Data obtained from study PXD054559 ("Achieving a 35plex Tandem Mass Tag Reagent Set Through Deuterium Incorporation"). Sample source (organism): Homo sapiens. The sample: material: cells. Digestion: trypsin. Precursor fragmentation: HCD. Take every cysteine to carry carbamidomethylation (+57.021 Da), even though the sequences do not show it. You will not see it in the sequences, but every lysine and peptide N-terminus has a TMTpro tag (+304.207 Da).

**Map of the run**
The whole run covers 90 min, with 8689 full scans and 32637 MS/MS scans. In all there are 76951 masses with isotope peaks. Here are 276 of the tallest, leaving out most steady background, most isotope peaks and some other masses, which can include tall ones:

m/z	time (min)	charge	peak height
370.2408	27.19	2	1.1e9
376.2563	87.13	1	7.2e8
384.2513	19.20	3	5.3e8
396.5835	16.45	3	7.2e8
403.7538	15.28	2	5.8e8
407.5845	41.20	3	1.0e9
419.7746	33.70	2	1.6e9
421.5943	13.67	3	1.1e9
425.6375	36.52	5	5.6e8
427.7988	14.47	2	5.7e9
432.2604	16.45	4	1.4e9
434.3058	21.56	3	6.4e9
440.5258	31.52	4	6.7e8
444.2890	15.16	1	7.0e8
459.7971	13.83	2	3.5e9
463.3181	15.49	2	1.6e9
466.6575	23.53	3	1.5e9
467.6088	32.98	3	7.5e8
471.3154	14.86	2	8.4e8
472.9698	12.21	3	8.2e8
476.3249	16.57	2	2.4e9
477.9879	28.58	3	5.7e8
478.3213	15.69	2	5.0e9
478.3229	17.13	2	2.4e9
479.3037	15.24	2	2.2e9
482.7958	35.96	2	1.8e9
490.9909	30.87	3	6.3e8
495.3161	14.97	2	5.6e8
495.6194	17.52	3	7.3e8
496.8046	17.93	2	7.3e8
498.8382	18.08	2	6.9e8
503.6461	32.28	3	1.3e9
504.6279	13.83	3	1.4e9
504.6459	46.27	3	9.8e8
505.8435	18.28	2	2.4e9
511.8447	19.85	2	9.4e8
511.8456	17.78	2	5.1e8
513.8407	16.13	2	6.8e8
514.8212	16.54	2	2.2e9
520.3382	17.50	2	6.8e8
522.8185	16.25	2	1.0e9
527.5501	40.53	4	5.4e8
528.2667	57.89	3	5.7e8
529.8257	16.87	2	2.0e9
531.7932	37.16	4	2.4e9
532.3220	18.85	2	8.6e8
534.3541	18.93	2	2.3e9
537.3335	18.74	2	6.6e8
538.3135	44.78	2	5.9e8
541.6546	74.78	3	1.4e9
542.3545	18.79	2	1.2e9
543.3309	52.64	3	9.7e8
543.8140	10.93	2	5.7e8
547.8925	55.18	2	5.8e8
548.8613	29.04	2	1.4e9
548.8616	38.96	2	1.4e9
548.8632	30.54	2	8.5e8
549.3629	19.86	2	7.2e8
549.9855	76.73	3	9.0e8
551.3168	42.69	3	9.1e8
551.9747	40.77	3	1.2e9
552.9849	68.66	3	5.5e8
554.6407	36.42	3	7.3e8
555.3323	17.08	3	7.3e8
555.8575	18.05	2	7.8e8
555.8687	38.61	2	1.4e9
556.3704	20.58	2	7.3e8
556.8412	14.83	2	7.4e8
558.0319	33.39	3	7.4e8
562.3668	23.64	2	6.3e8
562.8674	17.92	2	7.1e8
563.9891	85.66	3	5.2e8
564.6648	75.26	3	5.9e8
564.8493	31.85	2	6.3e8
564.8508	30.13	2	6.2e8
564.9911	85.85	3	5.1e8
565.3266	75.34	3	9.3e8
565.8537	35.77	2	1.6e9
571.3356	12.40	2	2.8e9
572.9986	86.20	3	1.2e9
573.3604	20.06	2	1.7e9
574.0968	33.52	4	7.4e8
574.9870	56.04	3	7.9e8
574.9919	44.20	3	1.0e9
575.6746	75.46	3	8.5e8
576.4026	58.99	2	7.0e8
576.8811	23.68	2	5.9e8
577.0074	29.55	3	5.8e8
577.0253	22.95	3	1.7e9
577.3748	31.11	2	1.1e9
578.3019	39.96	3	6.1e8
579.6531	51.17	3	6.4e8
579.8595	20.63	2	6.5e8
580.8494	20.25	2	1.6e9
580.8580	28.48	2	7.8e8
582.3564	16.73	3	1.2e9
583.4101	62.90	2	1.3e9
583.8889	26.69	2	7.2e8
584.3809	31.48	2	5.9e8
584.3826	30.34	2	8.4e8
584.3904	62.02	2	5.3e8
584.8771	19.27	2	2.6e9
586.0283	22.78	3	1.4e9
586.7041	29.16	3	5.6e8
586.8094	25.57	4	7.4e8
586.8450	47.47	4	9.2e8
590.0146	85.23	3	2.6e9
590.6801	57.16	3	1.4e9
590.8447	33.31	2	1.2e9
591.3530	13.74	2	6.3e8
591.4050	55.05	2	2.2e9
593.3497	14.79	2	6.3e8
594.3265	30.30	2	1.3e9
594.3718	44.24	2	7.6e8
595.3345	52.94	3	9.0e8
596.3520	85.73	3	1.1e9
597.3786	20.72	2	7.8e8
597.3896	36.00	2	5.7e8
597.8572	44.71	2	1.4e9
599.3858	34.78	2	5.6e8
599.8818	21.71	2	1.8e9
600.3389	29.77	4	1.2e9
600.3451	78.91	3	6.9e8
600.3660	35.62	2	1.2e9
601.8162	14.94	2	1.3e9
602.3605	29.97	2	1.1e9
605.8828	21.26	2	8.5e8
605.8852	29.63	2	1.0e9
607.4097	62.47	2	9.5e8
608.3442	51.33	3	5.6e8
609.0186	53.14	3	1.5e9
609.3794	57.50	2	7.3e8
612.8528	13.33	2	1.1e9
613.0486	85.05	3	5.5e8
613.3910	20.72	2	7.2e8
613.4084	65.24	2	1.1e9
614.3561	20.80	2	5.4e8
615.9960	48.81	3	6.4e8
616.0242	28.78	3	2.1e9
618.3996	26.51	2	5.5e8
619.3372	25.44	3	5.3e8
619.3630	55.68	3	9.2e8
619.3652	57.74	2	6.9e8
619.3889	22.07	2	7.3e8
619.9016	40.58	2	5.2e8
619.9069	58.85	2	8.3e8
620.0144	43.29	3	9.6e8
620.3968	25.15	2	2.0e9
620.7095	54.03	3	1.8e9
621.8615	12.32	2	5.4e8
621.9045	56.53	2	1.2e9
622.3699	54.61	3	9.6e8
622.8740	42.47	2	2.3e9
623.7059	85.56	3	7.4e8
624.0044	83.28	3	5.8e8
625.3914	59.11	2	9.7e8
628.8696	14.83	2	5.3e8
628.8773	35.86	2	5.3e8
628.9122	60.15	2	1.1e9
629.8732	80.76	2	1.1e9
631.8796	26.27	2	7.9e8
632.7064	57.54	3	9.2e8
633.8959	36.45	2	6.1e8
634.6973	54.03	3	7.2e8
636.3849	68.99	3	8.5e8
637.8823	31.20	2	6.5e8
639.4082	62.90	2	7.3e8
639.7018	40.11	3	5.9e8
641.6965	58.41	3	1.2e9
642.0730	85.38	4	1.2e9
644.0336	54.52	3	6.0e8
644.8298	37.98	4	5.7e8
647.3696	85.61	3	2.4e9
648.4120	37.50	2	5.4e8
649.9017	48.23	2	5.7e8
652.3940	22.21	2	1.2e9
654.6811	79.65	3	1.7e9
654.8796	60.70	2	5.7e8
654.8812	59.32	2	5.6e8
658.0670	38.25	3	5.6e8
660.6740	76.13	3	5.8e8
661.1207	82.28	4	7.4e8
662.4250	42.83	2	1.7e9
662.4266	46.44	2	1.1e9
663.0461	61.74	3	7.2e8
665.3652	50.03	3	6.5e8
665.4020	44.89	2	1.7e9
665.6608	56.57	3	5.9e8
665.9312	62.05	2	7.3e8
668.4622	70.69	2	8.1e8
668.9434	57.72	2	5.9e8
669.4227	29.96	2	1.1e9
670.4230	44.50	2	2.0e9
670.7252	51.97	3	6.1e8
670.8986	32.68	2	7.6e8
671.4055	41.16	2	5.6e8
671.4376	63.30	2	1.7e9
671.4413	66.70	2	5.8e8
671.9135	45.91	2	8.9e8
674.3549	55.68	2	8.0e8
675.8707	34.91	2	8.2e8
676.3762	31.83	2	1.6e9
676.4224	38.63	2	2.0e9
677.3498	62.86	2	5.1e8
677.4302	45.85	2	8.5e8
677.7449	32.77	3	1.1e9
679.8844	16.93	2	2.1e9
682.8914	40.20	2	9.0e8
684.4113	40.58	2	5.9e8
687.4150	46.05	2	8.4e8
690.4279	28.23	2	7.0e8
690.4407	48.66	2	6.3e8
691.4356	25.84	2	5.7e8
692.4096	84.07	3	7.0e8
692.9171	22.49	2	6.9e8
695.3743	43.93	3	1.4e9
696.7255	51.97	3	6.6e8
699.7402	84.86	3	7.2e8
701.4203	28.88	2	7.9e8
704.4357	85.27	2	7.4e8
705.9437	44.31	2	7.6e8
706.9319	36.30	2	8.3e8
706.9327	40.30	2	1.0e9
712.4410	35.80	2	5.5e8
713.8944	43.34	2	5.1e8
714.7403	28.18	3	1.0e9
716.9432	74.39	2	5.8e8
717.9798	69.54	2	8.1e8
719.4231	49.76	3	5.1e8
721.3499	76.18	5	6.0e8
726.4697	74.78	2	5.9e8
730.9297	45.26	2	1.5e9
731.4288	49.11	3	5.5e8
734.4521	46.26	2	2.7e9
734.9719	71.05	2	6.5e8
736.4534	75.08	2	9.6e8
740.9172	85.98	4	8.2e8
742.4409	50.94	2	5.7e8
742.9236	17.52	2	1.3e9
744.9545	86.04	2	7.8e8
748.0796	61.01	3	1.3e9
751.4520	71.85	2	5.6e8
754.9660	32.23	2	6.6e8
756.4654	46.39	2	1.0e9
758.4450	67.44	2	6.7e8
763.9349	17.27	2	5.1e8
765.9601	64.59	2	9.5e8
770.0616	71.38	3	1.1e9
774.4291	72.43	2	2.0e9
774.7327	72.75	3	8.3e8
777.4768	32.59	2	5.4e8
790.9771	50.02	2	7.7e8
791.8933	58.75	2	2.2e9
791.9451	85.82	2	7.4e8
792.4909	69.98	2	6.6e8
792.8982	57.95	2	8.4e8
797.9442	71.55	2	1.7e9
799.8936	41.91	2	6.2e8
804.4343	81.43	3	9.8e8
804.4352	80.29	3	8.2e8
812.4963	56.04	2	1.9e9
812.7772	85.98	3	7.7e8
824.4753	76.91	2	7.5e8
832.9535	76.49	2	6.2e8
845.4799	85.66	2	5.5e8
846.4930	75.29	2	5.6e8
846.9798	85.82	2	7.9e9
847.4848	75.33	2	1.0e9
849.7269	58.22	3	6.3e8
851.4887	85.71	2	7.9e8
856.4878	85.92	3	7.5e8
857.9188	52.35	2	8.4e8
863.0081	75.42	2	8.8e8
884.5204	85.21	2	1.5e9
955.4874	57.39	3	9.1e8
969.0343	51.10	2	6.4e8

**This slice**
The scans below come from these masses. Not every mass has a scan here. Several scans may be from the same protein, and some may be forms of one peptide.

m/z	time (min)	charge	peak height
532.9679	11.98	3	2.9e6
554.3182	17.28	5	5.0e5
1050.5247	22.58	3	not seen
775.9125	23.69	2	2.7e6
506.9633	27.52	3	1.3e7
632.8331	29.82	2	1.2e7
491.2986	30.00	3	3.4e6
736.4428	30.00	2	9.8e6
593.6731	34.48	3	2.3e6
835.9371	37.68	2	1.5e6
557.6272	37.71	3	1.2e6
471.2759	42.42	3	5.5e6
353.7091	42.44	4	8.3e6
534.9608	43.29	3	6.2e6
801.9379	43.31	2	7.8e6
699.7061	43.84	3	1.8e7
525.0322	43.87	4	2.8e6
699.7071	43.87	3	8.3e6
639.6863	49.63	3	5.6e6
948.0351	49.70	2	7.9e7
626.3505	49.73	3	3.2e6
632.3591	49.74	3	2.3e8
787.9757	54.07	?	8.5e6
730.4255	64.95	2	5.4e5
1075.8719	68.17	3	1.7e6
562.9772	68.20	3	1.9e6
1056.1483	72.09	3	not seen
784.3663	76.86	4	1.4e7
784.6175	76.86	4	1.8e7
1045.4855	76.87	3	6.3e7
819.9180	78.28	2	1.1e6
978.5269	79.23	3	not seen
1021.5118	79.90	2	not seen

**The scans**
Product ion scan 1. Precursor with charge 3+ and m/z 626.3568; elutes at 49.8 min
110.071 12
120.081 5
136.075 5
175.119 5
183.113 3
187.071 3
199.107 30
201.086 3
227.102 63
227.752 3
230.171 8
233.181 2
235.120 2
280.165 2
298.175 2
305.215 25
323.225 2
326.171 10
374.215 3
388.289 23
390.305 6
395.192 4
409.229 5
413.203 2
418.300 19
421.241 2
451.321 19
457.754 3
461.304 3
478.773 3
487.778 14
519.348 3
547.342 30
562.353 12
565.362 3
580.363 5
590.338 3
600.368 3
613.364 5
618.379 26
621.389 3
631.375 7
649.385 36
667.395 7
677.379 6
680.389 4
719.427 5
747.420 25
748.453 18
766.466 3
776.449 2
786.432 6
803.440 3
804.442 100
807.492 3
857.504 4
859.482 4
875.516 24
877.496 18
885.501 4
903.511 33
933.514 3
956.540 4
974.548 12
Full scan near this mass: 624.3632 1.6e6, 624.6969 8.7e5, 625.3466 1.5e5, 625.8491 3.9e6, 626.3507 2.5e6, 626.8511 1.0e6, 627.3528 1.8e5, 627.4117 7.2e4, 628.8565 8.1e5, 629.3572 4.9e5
Interpreted peaks: -
Hits: no peptide assigned

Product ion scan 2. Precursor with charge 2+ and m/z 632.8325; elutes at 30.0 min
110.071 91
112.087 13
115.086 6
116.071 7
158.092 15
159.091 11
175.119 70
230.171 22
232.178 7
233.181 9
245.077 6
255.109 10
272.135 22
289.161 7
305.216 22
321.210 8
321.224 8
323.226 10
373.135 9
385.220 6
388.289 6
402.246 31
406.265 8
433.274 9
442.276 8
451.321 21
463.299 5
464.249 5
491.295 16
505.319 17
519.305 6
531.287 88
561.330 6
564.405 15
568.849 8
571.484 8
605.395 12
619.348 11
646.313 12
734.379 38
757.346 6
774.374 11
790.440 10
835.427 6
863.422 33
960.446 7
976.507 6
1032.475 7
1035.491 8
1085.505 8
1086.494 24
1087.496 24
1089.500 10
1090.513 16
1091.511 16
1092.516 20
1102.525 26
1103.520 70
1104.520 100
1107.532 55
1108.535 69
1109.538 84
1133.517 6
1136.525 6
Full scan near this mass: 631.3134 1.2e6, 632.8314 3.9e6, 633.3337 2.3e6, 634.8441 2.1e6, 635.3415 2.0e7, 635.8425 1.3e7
Interpreted peaks:
175.119	y1
289.161	y2
402.246	y3
531.287	y4
646.313	y5
774.374	y6
491.295	b1
619.348	b2
734.379	b3
863.422	b4
976.507	b5
158.092	y1-NH3
272.135	y2-NH3
385.220	y3-NH3
757.346	y6-NH3
463.299	a1
835.427	a4
373.135	int(QDE)
112.087	immonium R-NH3
159.091	immonium W
305.216	tag ion
Hits:
* WQDELNR - 99%
Protein: Histone-lysine N-methyltransferase SUV39H2 (SUV39H2, Q9H5I1)

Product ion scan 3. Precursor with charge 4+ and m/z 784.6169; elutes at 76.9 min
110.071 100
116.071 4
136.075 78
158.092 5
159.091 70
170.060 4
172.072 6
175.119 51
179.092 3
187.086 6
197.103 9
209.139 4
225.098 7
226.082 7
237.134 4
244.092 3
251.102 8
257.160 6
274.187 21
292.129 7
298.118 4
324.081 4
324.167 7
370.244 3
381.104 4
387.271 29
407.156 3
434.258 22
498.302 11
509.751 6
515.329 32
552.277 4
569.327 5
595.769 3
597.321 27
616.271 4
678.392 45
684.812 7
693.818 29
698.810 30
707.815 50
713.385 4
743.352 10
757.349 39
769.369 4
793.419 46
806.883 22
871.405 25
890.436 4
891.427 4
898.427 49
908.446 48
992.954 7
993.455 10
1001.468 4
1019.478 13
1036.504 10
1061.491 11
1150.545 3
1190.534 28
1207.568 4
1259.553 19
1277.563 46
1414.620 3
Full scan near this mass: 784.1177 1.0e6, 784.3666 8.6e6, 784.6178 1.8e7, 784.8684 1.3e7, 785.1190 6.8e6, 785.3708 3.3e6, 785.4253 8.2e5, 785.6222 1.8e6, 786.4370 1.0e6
Interpreted peaks:
175.119	y1
274.187	y2
387.271	y3
515.329	y4
678.392	y5
793.419	y6
908.446	y7
1036.504	y8
1150.545	y9
1207.568	y10
434.258	b1
597.321	b2
898.427	b4
1061.491	b5
1190.534	b6
1277.563	b7
1414.620	b8
707.815	b8++
757.349	b9++
806.883	b10++
871.405	b11++
992.954	b13++
158.092	y1-NH3
257.160	y2-NH3
370.244	y3-NH3
498.302	y4-NH3
890.436	y7-H2O
891.427	y7-NH3
1019.478	y8-NH3
509.751	y8-H2O++
595.769	y10-NH3++
1259.553	b7-H2O
698.810	b8-H2O++
569.327	a2
172.072	int(GN)
197.103	int(SH-CO)
209.139	int(HV-CO)
225.098	int(SH)
237.134	int(HV)
244.092	int(QD)
292.129	int(YQ)
324.167	int(SHV)
407.156	int(DYQ)
110.071	immonium H
136.075	immonium Y
159.091	immonium W
993.455	b13++ iso1
Hits:
* EYWDYESHVVEWGNQDDYQLVR with an M+1 precursor - 99%
Protein: Casein kinase II subunit alpha (CSNK2A1, P68400) (or a close relative)

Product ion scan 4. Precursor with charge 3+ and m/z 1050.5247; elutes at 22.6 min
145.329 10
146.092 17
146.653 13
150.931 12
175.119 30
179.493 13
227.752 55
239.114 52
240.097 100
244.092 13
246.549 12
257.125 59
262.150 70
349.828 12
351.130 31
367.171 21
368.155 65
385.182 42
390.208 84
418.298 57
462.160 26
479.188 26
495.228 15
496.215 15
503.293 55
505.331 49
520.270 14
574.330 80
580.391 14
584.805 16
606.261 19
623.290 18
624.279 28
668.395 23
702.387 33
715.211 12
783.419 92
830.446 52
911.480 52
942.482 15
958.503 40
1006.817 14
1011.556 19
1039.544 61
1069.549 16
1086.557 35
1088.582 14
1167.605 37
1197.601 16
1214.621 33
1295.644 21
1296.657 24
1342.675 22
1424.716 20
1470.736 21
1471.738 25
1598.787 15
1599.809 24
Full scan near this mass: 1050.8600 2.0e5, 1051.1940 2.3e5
Interpreted peaks:
175.119	y1
262.150	y2
390.208	y3
503.293	y4
574.330	y5
702.387	y6
830.446	y7
958.503	y8
1086.557	y9
1214.621	y10
1342.675	y11
1470.736	y12
1598.787	y13
418.298	b1
505.331	b2
668.395	b3
783.419	b4
911.480	b5
1039.544	b6
1167.605	b7
1295.644	b8
1197.601	y10-NH3
244.092	int(DQ)
257.125	int(QQ)
385.182	int(QQQ)
1296.657	b8 iso1
1471.738	y12 iso1
Hits:
* LSYDQQQQQQQQQQQQQQALQSR - 99%
Protein: Retinoic acid-induced protein 1 (RAI1, Q7Z5J4)

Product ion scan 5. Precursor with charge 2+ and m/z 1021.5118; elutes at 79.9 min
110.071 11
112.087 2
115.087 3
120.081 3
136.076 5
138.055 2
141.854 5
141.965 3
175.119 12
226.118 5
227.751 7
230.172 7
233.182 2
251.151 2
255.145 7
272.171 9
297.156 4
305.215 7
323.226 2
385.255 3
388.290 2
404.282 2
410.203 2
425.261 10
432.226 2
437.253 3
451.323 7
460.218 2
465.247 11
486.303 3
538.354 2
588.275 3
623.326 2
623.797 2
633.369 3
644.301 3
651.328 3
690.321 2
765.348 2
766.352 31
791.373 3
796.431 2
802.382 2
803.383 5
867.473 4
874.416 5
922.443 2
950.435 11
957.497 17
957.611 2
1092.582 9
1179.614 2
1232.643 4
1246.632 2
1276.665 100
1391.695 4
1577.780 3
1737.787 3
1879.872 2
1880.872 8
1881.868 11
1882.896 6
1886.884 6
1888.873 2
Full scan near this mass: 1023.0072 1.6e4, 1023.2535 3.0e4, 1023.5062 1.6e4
Interpreted peaks:
175.119	y1
272.171	y2
385.255	y3
486.303	y4
633.369	y5
796.431	y6
867.473	y7
1092.582	y9
1179.614	y10
1276.665	y11
1391.695	y12
1577.780	y13
465.247	b1
651.328	b2
766.352	b3
950.435	b5
255.145	y2-NH3
437.253	a1
623.326	a2
922.443	a5
226.118	int(PQ)
297.156	int(PQA)
410.203	int(PSPQ)
460.218	int(PQAY)
644.301	int(PSPQAY)
112.087	immonium R-NH3
120.081	immonium F
136.076	immonium Y
305.215	tag ion
Hits:
* CWDPSPQAYFTLPR - 99%
Protein: Segment polarity protein dishevelled homolog DVL-2 (DVL2, O14641)

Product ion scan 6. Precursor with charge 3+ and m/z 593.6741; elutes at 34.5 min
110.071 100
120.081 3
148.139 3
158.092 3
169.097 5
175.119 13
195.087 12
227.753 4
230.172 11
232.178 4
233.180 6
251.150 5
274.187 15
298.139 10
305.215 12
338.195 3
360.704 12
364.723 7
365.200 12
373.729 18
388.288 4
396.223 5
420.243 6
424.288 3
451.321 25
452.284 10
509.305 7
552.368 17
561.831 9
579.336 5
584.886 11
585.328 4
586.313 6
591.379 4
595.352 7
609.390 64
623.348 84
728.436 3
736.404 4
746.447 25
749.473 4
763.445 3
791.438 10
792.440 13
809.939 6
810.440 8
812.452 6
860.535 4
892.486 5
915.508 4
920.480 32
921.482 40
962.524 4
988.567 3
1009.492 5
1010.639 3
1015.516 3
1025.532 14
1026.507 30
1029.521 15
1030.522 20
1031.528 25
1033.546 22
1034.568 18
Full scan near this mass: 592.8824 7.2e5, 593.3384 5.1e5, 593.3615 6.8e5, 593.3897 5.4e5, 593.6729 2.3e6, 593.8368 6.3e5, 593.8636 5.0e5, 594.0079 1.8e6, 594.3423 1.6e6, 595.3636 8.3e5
Interpreted peaks:
451.321	y1
552.368	y2
609.390	y3
746.447	y4
373.729	y4++
988.567	y6
452.284	b1
509.305	b2
623.348	b3
791.438	b5
920.480	b6
591.379	y3-H2O
728.436	y4-H2O
364.723	y4-H2O++
424.288	a1
595.352	a3
763.445	a5
892.486	a6
169.097	int(PA)
195.087	int(HG)
251.150	int(LH)
298.139	int(PAE)
110.071	immonium H
120.081	immonium F
305.215	tag ion
Hits:
* FGNPAELHGTK - 99%
Protein: RalBP1-associated Eps domain-containing protein 2 (REPS2, Q8NFH8)

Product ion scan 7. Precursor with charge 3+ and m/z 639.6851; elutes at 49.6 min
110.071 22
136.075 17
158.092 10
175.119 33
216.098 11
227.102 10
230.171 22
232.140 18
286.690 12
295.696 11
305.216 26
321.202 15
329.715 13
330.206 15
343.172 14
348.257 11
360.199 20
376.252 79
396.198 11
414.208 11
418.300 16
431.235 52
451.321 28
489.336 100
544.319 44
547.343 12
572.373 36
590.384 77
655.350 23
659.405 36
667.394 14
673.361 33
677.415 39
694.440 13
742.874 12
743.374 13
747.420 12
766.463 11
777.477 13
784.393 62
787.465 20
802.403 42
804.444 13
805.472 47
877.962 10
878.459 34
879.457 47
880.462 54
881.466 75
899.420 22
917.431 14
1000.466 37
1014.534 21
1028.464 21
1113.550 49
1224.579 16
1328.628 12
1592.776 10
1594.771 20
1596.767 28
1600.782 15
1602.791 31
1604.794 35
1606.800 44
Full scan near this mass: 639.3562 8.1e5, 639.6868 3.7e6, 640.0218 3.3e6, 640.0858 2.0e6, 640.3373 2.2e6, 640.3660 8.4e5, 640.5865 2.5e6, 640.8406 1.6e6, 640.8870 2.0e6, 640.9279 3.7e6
Interpreted peaks:
451.321	y1
667.394	y3
766.463	y4
1014.534	y6
418.300	b1
547.343	b2
747.420	b4
804.444	b5
590.384	a3
305.216	tag ion
Hits:
* LEAEGVPEVSEK plus a sodium ion in place of a proton (+21.982 Da), site not determined - 40%
* anything else - 60%
Protein: Glutaredoxin-3 (GLRX3, O76003), if the peptide is right

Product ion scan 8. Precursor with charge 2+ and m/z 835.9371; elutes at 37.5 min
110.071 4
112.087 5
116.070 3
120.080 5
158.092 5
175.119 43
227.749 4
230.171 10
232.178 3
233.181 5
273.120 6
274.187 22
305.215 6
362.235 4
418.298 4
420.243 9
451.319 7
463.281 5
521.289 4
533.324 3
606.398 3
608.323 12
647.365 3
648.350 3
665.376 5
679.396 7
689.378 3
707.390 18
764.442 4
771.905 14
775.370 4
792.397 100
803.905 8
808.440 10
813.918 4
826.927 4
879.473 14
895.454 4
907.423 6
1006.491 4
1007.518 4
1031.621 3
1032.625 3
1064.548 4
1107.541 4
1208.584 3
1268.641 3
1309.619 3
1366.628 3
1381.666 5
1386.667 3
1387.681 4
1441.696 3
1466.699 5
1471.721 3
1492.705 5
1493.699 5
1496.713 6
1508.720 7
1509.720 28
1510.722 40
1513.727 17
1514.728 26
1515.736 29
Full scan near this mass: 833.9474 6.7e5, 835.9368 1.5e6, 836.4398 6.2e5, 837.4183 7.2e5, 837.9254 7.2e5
Interpreted peaks:
175.119	y1
792.397	y8
907.423	y9
1006.491	y10
1107.541	y11
1208.584	y12
1309.619	y13
362.235	b1
463.281	b2
665.376	b4
764.442	b5
879.473	b6
1007.518	b8
1064.548	b9
1268.641	b11
158.092	y1-NH3
273.120	y2-NH3
775.370	y8-NH3
647.365	b4-H2O
826.927	p-H2O++
112.087	immonium R-NH3
120.080	immonium F
305.215	tag ion
Hits:
* GTTTVDGAGFGIDR - 99%
Protein: SURP and G-patch domain-containing protein 1 (SUGP1, Q8IWZ8)

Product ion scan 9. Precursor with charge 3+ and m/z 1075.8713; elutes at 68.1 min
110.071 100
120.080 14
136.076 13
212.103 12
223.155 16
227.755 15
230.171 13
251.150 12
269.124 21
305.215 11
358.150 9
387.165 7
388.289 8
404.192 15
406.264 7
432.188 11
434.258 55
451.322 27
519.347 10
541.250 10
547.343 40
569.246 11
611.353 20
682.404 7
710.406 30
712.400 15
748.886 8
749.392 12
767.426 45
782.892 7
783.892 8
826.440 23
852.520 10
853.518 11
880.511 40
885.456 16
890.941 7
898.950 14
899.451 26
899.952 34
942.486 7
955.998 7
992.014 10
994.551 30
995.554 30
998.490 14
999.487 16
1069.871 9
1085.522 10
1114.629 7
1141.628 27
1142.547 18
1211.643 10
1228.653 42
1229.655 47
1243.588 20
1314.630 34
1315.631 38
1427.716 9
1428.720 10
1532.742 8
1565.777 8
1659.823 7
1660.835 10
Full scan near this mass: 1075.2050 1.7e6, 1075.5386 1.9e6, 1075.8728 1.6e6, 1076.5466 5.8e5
Interpreted peaks:
451.322	y1
611.353	y2
712.400	y3
826.440	y4
998.490	y6
1085.522	y7
1142.547	y8
1243.588	y9
1314.630	y10
1427.716	y11
782.892	y12++
434.258	b1
547.343	b2
710.406	b3
767.426	b4
880.511	b5
994.551	b6
1141.628	b7
1228.653	b8
1659.823	b12
898.950	b13++
406.264	a1
519.347	a2
682.404	a3
852.520	a5
212.103	int(PN)
223.155	int(HI-CO)
251.150	int(HI)
269.124	int(PNG)
358.150	int(GYH)
432.188	int(PNGY)
569.246	int(PNGYH)
110.071	immonium H
120.080	immonium F
136.076	immonium Y
305.215	tag ion
853.518	a5 iso1
899.451	b13++ iso1
899.952	b13++ iso2
995.554	b6 iso1
999.487	y6 iso1
1229.655	b8 iso1
1315.631	y10 iso1
1428.720	y11 iso1
1660.835	b12 iso1
Hits:
* EIYGINFSPNGYHIATGSGDNTCK with an M+2 precursor - 85%
* EIYGINFSPN[Deamidated]GYHIATGSGDNTCK with an M+1 precursor - 15%
Protein: U4/U6 small nuclear ribonucleoprotein Prp4 (PRPF4, O43172)

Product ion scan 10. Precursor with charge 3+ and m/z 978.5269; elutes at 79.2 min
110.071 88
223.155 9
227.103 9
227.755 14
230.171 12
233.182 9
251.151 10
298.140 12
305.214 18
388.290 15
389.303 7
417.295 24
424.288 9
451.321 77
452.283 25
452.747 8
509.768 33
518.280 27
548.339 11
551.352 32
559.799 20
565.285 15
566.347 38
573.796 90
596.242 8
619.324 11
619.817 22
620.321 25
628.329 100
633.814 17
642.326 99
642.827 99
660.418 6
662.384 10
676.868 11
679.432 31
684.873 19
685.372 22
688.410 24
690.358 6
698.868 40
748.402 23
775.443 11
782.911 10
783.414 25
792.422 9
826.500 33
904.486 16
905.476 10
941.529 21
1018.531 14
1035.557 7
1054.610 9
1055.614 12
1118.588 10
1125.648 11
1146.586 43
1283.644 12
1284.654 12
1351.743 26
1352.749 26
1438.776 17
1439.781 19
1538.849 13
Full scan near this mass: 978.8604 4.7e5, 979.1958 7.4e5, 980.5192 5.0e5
Interpreted peaks:
451.321	y1
566.347	y2
679.432	y3
826.500	y4
941.529	y5
1054.610	y6
1125.648	y7
1351.743	y9
1438.776	y10
452.283	b1
551.352	b2
688.410	b3
775.443	b4
904.486	b5
452.747	b5++
1018.531	b6
509.768	b6++
1146.586	b7
573.796	b7++
1283.644	b8
642.326	b8++
698.868	b9++
748.402	b10++
548.339	y2-H2O
565.285	b7-NH3++
633.814	b8-NH3++
690.358	b9-NH3++
782.911	b11-H2O++
424.288	a1
660.418	a3
1118.588	a7
223.155	int(HL-CO)
227.103	int(PE)
251.151	int(HL)
298.140	int(PEA)
110.071	immonium H
305.214	tag ion
642.827	b8++ iso1
1284.654	b8 iso1
1352.749	y9 iso1
1439.781	y10 iso1
Hits:
* FVHSENQHLVSPEALDFLDK - 99%
Protein: Casein kinase II subunit alpha (CSNK2A1, P68400) (or a close relative)

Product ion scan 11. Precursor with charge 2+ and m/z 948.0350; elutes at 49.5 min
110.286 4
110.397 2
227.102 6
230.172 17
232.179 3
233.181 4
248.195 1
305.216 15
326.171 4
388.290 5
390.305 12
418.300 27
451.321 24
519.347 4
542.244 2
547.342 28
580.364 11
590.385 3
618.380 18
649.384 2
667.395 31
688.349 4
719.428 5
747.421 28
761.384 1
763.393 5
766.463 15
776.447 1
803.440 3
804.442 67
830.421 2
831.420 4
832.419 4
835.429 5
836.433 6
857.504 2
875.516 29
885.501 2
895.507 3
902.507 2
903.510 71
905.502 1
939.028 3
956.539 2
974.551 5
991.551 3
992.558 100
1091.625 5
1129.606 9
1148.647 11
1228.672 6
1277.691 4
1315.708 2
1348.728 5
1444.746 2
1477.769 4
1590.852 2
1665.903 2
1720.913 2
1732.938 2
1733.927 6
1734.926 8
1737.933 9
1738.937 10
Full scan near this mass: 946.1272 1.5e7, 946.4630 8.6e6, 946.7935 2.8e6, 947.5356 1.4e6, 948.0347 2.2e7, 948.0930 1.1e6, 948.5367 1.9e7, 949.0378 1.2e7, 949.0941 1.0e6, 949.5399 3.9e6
Interpreted peaks:
451.321	y1
580.364	y2
667.395	y3
766.463	y4
895.507	y5
992.558	y6
1091.625	y7
1148.647	y8
1277.691	y9
1348.728	y10
1477.769	y11
418.300	b1
547.342	b2
618.380	b3
747.421	b4
804.442	b5
903.510	b6
1129.606	b8
1228.672	b9
1315.708	b10
1444.746	b11
649.384	y3-H2O
974.551	y6-H2O
885.501	b6-H2O
390.305	a1
519.347	a2
590.385	a3
719.428	a4
776.447	a5
875.516	a6
939.028	p-H2O++
227.102	int(PE)
326.171	int(VPE)
542.244	int(PEVSE)
305.216	tag ion
Hits:
* LEAEGVPEVSEK - 99%
Protein: Glutaredoxin-3 (GLRX3, O76003)

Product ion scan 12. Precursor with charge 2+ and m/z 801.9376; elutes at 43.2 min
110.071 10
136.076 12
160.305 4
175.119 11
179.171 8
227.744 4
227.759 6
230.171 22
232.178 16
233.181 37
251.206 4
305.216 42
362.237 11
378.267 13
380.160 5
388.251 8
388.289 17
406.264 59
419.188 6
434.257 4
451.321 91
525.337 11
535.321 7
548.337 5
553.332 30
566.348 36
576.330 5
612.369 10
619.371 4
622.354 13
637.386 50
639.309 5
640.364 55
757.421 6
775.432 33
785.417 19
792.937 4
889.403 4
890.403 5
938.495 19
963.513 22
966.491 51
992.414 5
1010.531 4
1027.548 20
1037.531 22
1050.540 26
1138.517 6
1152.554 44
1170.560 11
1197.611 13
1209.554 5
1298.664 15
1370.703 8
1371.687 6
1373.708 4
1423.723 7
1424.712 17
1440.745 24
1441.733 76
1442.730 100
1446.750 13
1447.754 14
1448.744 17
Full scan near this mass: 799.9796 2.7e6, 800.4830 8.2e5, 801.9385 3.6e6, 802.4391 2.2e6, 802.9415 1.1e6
Interpreted peaks:
451.321	y1
566.348	y2
637.386	y3
963.513	y5
1050.540	y6
1197.611	y7
406.264	b1
553.332	b2
640.364	b3
966.491	b5
1037.531	b6
1152.554	b7
548.337	y2-H2O
619.371	y3-H2O
535.321	b2-H2O
622.354	b3-H2O
785.417	b4-H2O
378.267	a1
525.337	a2
612.369	a3
938.495	a5
792.937	p-H2O++
136.076	immonium Y
305.216	tag ion
Hits:
* TFSYYADK - 99%
Protein: Pleckstrin homology-like domain family B member 2 (PHLDB2, Q86SQ0)

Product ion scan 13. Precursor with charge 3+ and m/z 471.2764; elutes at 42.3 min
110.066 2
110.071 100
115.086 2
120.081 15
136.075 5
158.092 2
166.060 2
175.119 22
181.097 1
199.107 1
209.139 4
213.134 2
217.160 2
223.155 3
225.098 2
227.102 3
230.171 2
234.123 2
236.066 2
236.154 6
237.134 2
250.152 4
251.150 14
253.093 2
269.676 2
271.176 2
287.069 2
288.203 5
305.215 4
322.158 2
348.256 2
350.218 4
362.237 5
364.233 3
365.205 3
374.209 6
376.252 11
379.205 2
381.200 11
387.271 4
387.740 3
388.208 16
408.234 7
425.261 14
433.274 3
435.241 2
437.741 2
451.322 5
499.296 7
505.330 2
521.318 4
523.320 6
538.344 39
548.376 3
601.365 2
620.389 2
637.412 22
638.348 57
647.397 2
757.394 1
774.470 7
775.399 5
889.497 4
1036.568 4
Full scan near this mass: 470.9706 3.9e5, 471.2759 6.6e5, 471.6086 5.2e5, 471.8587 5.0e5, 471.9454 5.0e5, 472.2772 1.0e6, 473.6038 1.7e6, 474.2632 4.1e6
Interpreted peaks:
175.119	y1
288.203	y2
425.261	y3
213.134	y3++
538.344	y4
269.676	y4++
637.412	y5
774.470	y6
387.740	y6++
889.497	y7
1036.568	y8
376.252	b1
523.320	b2
638.348	b3
775.399	b4
388.208	b4++
437.741	b5++
158.092	y1-NH3
271.176	y2-NH3
408.234	y3-NH3
521.318	y4-NH3
620.389	y5-NH3
757.394	b4-H2O
379.205	b4-H2O++
348.256	a1
209.139	int(HV-CO)
223.155	int(LH-CO)
225.098	int(DH-CO)
237.134	int(HV)
251.150	int(LH)
253.093	int(DH)
350.218	int(HVL)
364.233	int(LHL)
110.071	immonium H
120.081	immonium F
305.215	tag ion
Hits:
* AFDHVLHLR - 99%
Protein: Nucleolar protein 6 (NOL6, Q9H6R4)

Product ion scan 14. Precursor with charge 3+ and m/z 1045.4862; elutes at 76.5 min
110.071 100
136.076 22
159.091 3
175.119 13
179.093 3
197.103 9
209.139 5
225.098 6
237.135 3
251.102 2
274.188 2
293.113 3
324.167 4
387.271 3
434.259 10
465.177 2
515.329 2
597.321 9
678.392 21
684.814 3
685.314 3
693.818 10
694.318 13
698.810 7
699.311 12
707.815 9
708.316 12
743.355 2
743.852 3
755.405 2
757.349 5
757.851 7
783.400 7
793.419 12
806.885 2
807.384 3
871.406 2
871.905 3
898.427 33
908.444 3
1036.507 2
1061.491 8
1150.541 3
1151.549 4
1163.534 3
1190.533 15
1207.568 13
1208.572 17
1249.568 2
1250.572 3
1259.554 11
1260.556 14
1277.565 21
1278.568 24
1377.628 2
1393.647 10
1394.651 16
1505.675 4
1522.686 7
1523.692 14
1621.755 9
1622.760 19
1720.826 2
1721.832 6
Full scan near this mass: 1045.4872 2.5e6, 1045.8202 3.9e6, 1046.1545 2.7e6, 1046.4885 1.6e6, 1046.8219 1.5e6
Interpreted peaks:
175.119	y1
274.188	y2
387.271	y3
515.329	y4
678.392	y5
793.419	y6
908.444	y7
1036.507	y8
1150.541	y9
1207.568	y10
1393.647	y11
1522.686	y12
1621.755	y13
1720.826	y14
434.259	b1
597.321	b2
783.400	b3
898.427	b4
1061.491	b5
1190.533	b6
1277.565	b7
707.815	b8++
757.349	b9++
806.885	b10++
871.406	b11++
1505.675	y12-NH3
1260.556	y20-H2O++
1259.554	b7-H2O
698.810	b8-H2O++
755.405	a3
1249.568	a7
197.103	int(SH-CO)
209.139	int(HV-CO)
225.098	int(SH)
237.135	int(HV)
293.113	int(YE)
324.167	int(SHV)
465.177	int(YWD)
110.071	immonium H
136.076	immonium Y
159.091	immonium W
699.311	b8-H2O++ iso1
708.316	b8++ iso1
757.851	b9++ iso1
807.384	b10++ iso1
871.905	b11++ iso1
1151.549	y9 iso1
1208.572	y10 iso1
1250.572	a7 iso1
1278.568	b7 iso1
1394.651	y11 iso1
Hits:
* EYWDYESHVVEWGNQDDYQLVR - 99%
Protein: Casein kinase II subunit alpha (CSNK2A1, P68400) (or a close relative)

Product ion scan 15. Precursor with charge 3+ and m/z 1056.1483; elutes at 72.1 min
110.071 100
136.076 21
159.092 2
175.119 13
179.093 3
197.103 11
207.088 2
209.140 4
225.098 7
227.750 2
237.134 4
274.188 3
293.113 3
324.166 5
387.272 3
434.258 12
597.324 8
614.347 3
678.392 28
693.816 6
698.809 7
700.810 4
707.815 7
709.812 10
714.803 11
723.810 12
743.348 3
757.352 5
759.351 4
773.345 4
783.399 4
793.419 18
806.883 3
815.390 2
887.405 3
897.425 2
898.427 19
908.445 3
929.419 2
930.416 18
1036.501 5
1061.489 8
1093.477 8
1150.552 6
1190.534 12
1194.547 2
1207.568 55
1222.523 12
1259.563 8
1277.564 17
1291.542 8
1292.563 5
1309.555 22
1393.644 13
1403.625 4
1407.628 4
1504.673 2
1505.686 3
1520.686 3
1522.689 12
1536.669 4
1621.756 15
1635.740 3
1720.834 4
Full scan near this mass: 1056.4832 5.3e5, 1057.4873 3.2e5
Relative to scan 14, this peptide measures about 31.99 Da heavier. Shared peaks include that scan's y7, y8, y9, y10, y11, y12, y13 and y14. Shifted by that mass: that scan's b3 to 815.390, b4 to 930.416, b5 to 1093.477, b6 to 1222.523, b7 to 1309.555.
Interpreted peaks:
175.119	y1
274.188	y2
387.272	y3
678.392	y5
793.419	y6
908.445	y7
1036.501	y8
1150.552	y9
1207.568	y10
1393.644	y11
1522.689	y12
1621.756	y13
1720.834	y14
434.258	b1
597.324	b2
815.390	b3
930.416	b4
1093.477	b5
1222.523	b6
1309.555	b7
723.810	b8++
773.345	b9++
887.405	b11++
1190.534	y10-NH3
1504.673	y12-H2O
1505.686	y12-NH3
1291.542	b7-H2O
714.803	b8-H2O++
197.103	int(SH-CO)
207.088	int(SH-H2O)
209.140	int(HV-CO)
225.098	int(SH)
237.134	int(HV)
293.113	int(YE)
324.166	int(SHV)
110.071	immonium H
136.076	immonium Y
159.092	immonium W
Hits:
* EYW[Dioxidation]DYESHVVEWGNQDDYQLVR - 75%
* anything else - 25%
Protein: Casein kinase II subunit alpha (CSNK2A1, P68400) (or a close relative), if the peptide is right

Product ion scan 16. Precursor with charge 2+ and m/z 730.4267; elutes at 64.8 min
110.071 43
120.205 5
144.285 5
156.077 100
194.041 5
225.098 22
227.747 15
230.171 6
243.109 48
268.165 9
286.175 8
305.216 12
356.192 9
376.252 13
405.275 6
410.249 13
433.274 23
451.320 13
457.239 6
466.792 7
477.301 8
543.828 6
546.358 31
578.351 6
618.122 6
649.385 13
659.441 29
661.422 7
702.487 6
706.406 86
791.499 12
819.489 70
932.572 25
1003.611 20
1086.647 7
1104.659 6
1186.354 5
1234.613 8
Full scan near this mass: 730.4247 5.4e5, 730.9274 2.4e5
Interpreted peaks:
156.077	y1
243.109	y2
356.192	y3
457.239	y4
376.252	b1
477.301	b2
578.351	b3
649.385	b4
706.406	b5
819.489	b6
932.572	b7
1003.611	b8
1104.659	b9
225.098	y2-H2O
1086.647	b9-H2O
791.499	a6
268.165	int(LAT-H2O)
286.175	int(LAT)
110.071	immonium H
305.216	tag ion
Hits:
* ATTAGILATLSH - 99%
Protein: Ceramide transfer protein (CERT1, Q9Y5P4)

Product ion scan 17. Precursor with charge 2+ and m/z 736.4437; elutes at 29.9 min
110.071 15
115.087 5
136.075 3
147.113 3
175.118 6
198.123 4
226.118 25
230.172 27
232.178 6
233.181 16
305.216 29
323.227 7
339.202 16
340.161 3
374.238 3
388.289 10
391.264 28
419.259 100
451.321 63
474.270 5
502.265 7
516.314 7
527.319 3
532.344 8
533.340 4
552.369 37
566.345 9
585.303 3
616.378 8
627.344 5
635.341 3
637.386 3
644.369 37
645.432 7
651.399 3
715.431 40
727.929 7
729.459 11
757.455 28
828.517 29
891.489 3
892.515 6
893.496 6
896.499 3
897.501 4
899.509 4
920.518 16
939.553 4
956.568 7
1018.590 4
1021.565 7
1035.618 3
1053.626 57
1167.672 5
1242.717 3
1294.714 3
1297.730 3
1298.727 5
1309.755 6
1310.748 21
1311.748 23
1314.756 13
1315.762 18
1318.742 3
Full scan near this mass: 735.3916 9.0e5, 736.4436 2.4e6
Interpreted peaks:
451.321	y1
552.369	y2
715.431	y3
828.517	y4
956.568	y5
1053.626	y6
527.319	y6++
419.259	b1
516.314	b2
644.369	b3
757.455	b4
920.518	b5
1021.565	b6
939.553	y5-NH3
1035.618	y6-H2O
627.344	b3-NH3
391.264	a1
616.378	a3
729.459	a4
727.929	p-NH3++
198.123	int(PQ-CO)
226.118	int(PQ)
339.202	int(PQL)
502.265	int(PQLY)
136.075	immonium Y
305.216	tag ion
Hits:
* NPQLYTK - 99%
Protein: Mediator of RNA polymerase II transcription subunit 10 (MED10, Q9BTT4)

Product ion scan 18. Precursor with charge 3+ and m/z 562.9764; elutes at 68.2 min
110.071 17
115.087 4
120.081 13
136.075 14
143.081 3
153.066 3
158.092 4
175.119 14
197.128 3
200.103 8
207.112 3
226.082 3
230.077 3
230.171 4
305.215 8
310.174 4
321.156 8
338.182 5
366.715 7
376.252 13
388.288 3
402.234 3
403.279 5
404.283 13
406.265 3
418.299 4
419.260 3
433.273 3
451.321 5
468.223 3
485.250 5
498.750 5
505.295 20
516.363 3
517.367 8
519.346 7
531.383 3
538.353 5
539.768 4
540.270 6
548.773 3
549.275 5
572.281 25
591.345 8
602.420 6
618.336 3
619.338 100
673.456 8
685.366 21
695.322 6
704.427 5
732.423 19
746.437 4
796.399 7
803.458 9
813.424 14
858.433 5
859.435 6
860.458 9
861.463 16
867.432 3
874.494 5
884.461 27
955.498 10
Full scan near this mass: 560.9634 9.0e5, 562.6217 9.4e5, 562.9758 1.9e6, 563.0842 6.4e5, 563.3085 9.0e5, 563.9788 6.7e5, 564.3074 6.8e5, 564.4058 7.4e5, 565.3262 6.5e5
Interpreted peaks:
175.119	y1
338.182	y2
485.250	y3
572.281	y4
685.366	y5
813.424	y6
884.461	y7
955.498	y8
376.252	b1
505.295	b2
619.338	b3
732.423	b4
803.458	b5
874.494	b6
158.092	y1-NH3
321.156	y2-NH3
468.223	y3-NH3
796.399	y6-NH3
867.432	y7-NH3
591.345	a3
704.427	a4
115.087	int(AA-CO)
143.081	int(AA)
200.103	int(AQ)
120.081	immonium F
136.075	immonium Y
305.215	tag ion
Hits:
* AENLAAQLSFYR - 99%
Protein: Torsin-4A (TOR4A, Q9NXH8)

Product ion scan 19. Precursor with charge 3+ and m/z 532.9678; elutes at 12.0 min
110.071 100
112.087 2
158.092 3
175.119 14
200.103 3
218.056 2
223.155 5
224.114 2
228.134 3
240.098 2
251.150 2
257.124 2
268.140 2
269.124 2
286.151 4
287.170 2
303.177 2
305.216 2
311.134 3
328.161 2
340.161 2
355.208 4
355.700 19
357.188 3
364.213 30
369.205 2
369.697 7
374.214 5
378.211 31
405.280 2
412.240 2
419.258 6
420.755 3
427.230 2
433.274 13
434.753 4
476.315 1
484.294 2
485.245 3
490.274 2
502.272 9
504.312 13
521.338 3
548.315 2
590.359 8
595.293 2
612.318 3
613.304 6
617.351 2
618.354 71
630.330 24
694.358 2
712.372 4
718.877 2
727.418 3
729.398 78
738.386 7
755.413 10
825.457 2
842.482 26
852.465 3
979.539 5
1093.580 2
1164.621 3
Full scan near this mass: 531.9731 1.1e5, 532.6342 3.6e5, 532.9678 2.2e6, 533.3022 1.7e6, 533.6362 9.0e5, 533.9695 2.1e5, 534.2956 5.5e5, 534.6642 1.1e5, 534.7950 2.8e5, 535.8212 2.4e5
Interpreted peaks:
175.119	y1
303.177	y2
374.214	y3
502.272	y4
630.330	y5
729.398	y6
842.482	y7
979.539	y8
490.274	y8++
1093.580	y9
1164.621	y10
433.274	b1
504.312	b2
618.354	b3
755.413	b4
378.211	b4++
434.753	b5++
548.315	b7++
158.092	y1-NH3
286.151	y2-NH3
357.188	y3-NH3
485.245	y4-NH3
613.304	y5-NH3
712.372	y6-NH3
825.457	y7-NH3
738.386	b4-NH3
369.205	b4-H2O++
369.697	b4-NH3++
405.280	a1
476.315	a2
590.359	a3
727.418	a4
200.103	int(QA)
223.155	int(HI-CO)
228.134	int(VQ)
251.150	int(HI)
257.124	int(QQ)
328.161	int(QQA)
427.230	int(VQQA)
110.071	immonium H
112.087	immonium R-NH3
305.216	tag ion
Hits:
* QANHIVQQAQR - 99%
Protein: Pleckstrin homology-like domain family B member 2 (PHLDB2, Q86SQ0)

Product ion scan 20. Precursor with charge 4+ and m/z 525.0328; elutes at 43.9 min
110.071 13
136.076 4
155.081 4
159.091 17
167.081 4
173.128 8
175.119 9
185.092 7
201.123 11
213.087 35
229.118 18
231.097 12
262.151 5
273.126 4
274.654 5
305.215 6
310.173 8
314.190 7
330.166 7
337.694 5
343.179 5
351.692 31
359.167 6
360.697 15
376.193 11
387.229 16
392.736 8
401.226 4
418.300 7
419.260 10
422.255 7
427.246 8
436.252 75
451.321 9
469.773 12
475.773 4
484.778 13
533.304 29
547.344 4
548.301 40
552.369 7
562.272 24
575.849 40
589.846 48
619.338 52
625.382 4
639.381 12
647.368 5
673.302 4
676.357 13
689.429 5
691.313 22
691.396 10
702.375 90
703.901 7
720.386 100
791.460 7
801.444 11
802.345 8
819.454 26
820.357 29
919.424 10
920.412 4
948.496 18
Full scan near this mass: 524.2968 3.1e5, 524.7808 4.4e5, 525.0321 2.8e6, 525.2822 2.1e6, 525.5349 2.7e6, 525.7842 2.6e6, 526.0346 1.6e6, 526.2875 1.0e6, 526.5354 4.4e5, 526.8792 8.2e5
Interpreted peaks:
175.119	y1
262.151	y2
376.193	y3
562.272	y4
691.313	y5
820.357	y6
919.424	y7
392.736	b4++
436.252	b5++
484.778	b6++
533.304	b7++
589.846	b8++
639.381	b9++
703.901	b10++
359.167	y3-NH3
273.126	y4-NH3++
673.302	y5-H2O
802.345	y6-H2O
427.246	b5-H2O++
475.773	b6-H2O++
159.091	immonium W
305.215	tag ion
Hits:
* RPPESPPIVEEWNSR - 99%
Protein: RNA guanine-N7 methyltransferase activating subunit (RAMAC, Q9BTL3) (or a close relative)

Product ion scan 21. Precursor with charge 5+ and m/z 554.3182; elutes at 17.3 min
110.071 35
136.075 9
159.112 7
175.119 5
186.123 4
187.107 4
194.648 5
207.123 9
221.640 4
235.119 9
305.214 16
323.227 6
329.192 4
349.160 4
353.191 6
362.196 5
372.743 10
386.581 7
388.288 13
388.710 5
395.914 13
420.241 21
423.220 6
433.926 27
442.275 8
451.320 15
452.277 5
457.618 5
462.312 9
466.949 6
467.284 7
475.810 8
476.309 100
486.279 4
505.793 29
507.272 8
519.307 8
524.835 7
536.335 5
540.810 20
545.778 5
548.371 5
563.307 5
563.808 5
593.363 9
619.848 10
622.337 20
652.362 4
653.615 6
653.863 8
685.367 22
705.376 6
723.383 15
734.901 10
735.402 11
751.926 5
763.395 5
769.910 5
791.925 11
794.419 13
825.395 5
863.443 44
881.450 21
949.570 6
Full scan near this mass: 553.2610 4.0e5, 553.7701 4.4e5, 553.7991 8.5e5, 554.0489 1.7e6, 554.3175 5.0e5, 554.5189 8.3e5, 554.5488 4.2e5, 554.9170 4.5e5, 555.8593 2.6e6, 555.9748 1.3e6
Interpreted peaks:
451.320	y1
372.743	y3++
505.793	y5++
563.307	y6++
619.848	y7++
685.367	y8++
734.901	y9++
791.925	y10++
420.241	b1
519.307	b2
476.309	b3++
524.835	b4++
593.363	b5++
395.914	b5+++
433.926	b6+++
466.949	b7+++
207.123	int(PH-CO)
235.119	int(PH)
349.160	int(PHN)
110.071	immonium H
305.214	tag ion
467.284	b7+++ iso1
563.808	y6++ iso1
735.402	y9++ iso1
Hits:
* DVKPHNVMIDHEHRK - 99%
Protein: Casein kinase II subunit alpha (CSNK2A1, P68400) (or a close relative)

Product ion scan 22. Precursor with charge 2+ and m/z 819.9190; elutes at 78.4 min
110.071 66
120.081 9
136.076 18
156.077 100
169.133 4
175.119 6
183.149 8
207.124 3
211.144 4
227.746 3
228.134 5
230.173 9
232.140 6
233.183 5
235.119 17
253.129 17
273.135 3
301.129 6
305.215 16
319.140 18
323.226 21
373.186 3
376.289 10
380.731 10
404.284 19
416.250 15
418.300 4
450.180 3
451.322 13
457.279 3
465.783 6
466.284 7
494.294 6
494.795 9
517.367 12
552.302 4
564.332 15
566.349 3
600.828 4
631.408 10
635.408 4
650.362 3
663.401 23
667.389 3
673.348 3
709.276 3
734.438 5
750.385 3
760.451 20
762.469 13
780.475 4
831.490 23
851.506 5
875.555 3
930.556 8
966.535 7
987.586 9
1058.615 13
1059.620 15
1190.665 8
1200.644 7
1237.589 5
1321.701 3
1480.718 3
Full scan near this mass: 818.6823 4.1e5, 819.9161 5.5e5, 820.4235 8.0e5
Interpreted peaks:
156.077	y1
319.140	y2
450.180	y3
709.276	y6
404.284	b1
517.367	b2
631.408	b3
760.451	b4
831.490	b5
930.556	b6
987.586	b7
1058.615	b8
301.129	y2-H2O
376.289	a1
228.134	int(LN)
110.071	immonium H
136.076	immonium Y
305.215	tag ion
1059.620	b8 iso1
Hits:
* VLNEAVGAMMYH - 99%
Protein: C-terminal-binding protein 2 (CTBP2, P56545)

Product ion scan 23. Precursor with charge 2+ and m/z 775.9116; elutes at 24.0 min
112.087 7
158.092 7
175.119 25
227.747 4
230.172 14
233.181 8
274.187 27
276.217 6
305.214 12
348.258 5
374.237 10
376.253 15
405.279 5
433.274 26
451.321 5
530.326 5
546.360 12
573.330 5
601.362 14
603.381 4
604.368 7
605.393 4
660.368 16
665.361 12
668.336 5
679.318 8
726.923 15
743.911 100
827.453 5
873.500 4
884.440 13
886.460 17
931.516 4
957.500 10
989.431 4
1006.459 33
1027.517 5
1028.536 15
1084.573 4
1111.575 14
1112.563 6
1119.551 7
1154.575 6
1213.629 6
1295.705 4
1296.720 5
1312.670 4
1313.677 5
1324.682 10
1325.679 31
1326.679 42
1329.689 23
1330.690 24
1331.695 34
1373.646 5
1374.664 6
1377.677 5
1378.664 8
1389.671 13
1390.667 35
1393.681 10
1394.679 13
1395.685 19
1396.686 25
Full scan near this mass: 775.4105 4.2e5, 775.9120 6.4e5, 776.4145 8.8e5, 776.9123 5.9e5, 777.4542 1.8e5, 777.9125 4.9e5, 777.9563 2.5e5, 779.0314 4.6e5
Interpreted peaks:
175.119	y1
274.187	y2
573.330	y5
660.368	y6
886.460	y8
957.500	y9
1028.536	y10
376.253	b1
665.361	b4
158.092	y1-NH3
1111.575	y11-CH4SO
530.326	b3-CH4SO
601.362	b4-CH4SO
827.453	b6-CH4SO
348.258	a1
743.911	p-CH4SO++
112.087	immonium R-NH3
305.214	tag ion
Hits:
* AM[Oxidation]AAPESGLEVR - 99%
Protein: Segment polarity protein dishevelled homolog DVL-2 (DVL2, O14641)

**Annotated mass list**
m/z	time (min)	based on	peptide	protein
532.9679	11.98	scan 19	QANHIVQQAQR	PHLDB2
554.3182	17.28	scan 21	DVKPHNVMIDHEHRK	CSNK2A1 (or a close relative)
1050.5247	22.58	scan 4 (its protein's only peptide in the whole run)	LSYDQQQQQQQQQQQQQQALQSR	RAI1 (rests on one peptide)
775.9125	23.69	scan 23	AM[Oxidation]AAPESGLEVR	DVL2
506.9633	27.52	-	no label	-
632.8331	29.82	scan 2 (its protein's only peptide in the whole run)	WQDELNR	SUV39H2 (rests on one peptide)
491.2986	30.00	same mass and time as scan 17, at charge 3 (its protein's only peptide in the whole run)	NPQLYTK	MED10 (rests on one peptide)
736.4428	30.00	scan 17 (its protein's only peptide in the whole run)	NPQLYTK	MED10 (rests on one peptide)
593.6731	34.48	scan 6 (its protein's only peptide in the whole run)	FGNPAELHGTK	REPS2 (rests on one peptide)
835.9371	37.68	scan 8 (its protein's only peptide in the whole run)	GTTTVDGAGFGIDR	SUGP1 (rests on one peptide)
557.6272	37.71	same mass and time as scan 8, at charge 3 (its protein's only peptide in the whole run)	GTTTVDGAGFGIDR	SUGP1 (rests on one peptide)
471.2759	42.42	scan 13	AFDHVLHLR	NOL6
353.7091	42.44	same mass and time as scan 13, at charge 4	AFDHVLHLR	NOL6
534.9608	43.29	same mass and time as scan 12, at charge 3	TFSYYADK	PHLDB2
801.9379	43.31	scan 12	TFSYYADK	PHLDB2
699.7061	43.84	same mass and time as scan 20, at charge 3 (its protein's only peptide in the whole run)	RPPESPPIVEEWNSR	RAMAC (or a close relative) (rests on one peptide)
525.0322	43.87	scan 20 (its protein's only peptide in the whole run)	RPPESPPIVEEWNSR	RAMAC (or a close relative) (rests on one peptide)
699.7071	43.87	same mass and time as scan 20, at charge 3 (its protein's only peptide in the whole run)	RPPESPPIVEEWNSR	RAMAC (or a close relative) (rests on one peptide)
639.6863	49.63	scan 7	LEAEGVPEVSEK + a sodium ion in place of a proton (+21.982 Da) (site open) (only a guess)	GLRX3, if the peptide is right
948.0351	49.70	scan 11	LEAEGVPEVSEK	GLRX3
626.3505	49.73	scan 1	no label	-
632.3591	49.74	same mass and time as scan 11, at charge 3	LEAEGVPEVSEK	GLRX3
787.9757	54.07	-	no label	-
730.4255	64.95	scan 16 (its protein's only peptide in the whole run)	ATTAGILATLSH	CERT1 (rests on one peptide)
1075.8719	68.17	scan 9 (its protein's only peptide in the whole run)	EIYGINFSPNGYHIATGSGDNTCK with an M+2 precursor	PRPF4 (rests on one peptide)
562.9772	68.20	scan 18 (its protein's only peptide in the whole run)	AENLAAQLSFYR	TOR4A (rests on one peptide)
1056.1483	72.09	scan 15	EYW[Dioxidation]DYESHVVEWGNQDDYQLVR (uncertain)	CSNK2A1 (or a close relative), if the peptide is right
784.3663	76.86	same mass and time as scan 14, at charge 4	EYWDYESHVVEWGNQDDYQLVR	CSNK2A1 (or a close relative)
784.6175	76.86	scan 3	EYWDYESHVVEWGNQDDYQLVR with an M+1 precursor	CSNK2A1 (or a close relative)
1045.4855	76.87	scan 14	EYWDYESHVVEWGNQDDYQLVR	CSNK2A1 (or a close relative)
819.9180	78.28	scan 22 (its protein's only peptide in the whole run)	VLNEAVGAMMYH	CTBP2 (rests on one peptide)
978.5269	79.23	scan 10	FVHSENQHLVSPEALDFLDK	CSNK2A1 (or a close relative)
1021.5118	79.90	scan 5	CWDPSPQAYFTLPR	DVL2

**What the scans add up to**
- Scans 3, 10, 14 and 21: 3 peptides of Casein kinase II subunit alpha (CSNK2A1, P68400). These scans cover residues 22-43, 156-170 and 284-303 of its 391 residues. Each could also come from a close relative. Scan 15 may belong here too.
- Scans 5 and 23: 2 peptides of Segment polarity protein dishevelled homolog DVL-2 (DVL2, O14641). These scans cover residues 354-367 and 429-440 of its 736 residues.
- Scans 12 and 19: 2 peptides of Pleckstrin homology-like domain family B member 2 (PHLDB2, Q86SQ0). These scans cover residues 771-781 and 1173-1180 of its 1253 residues.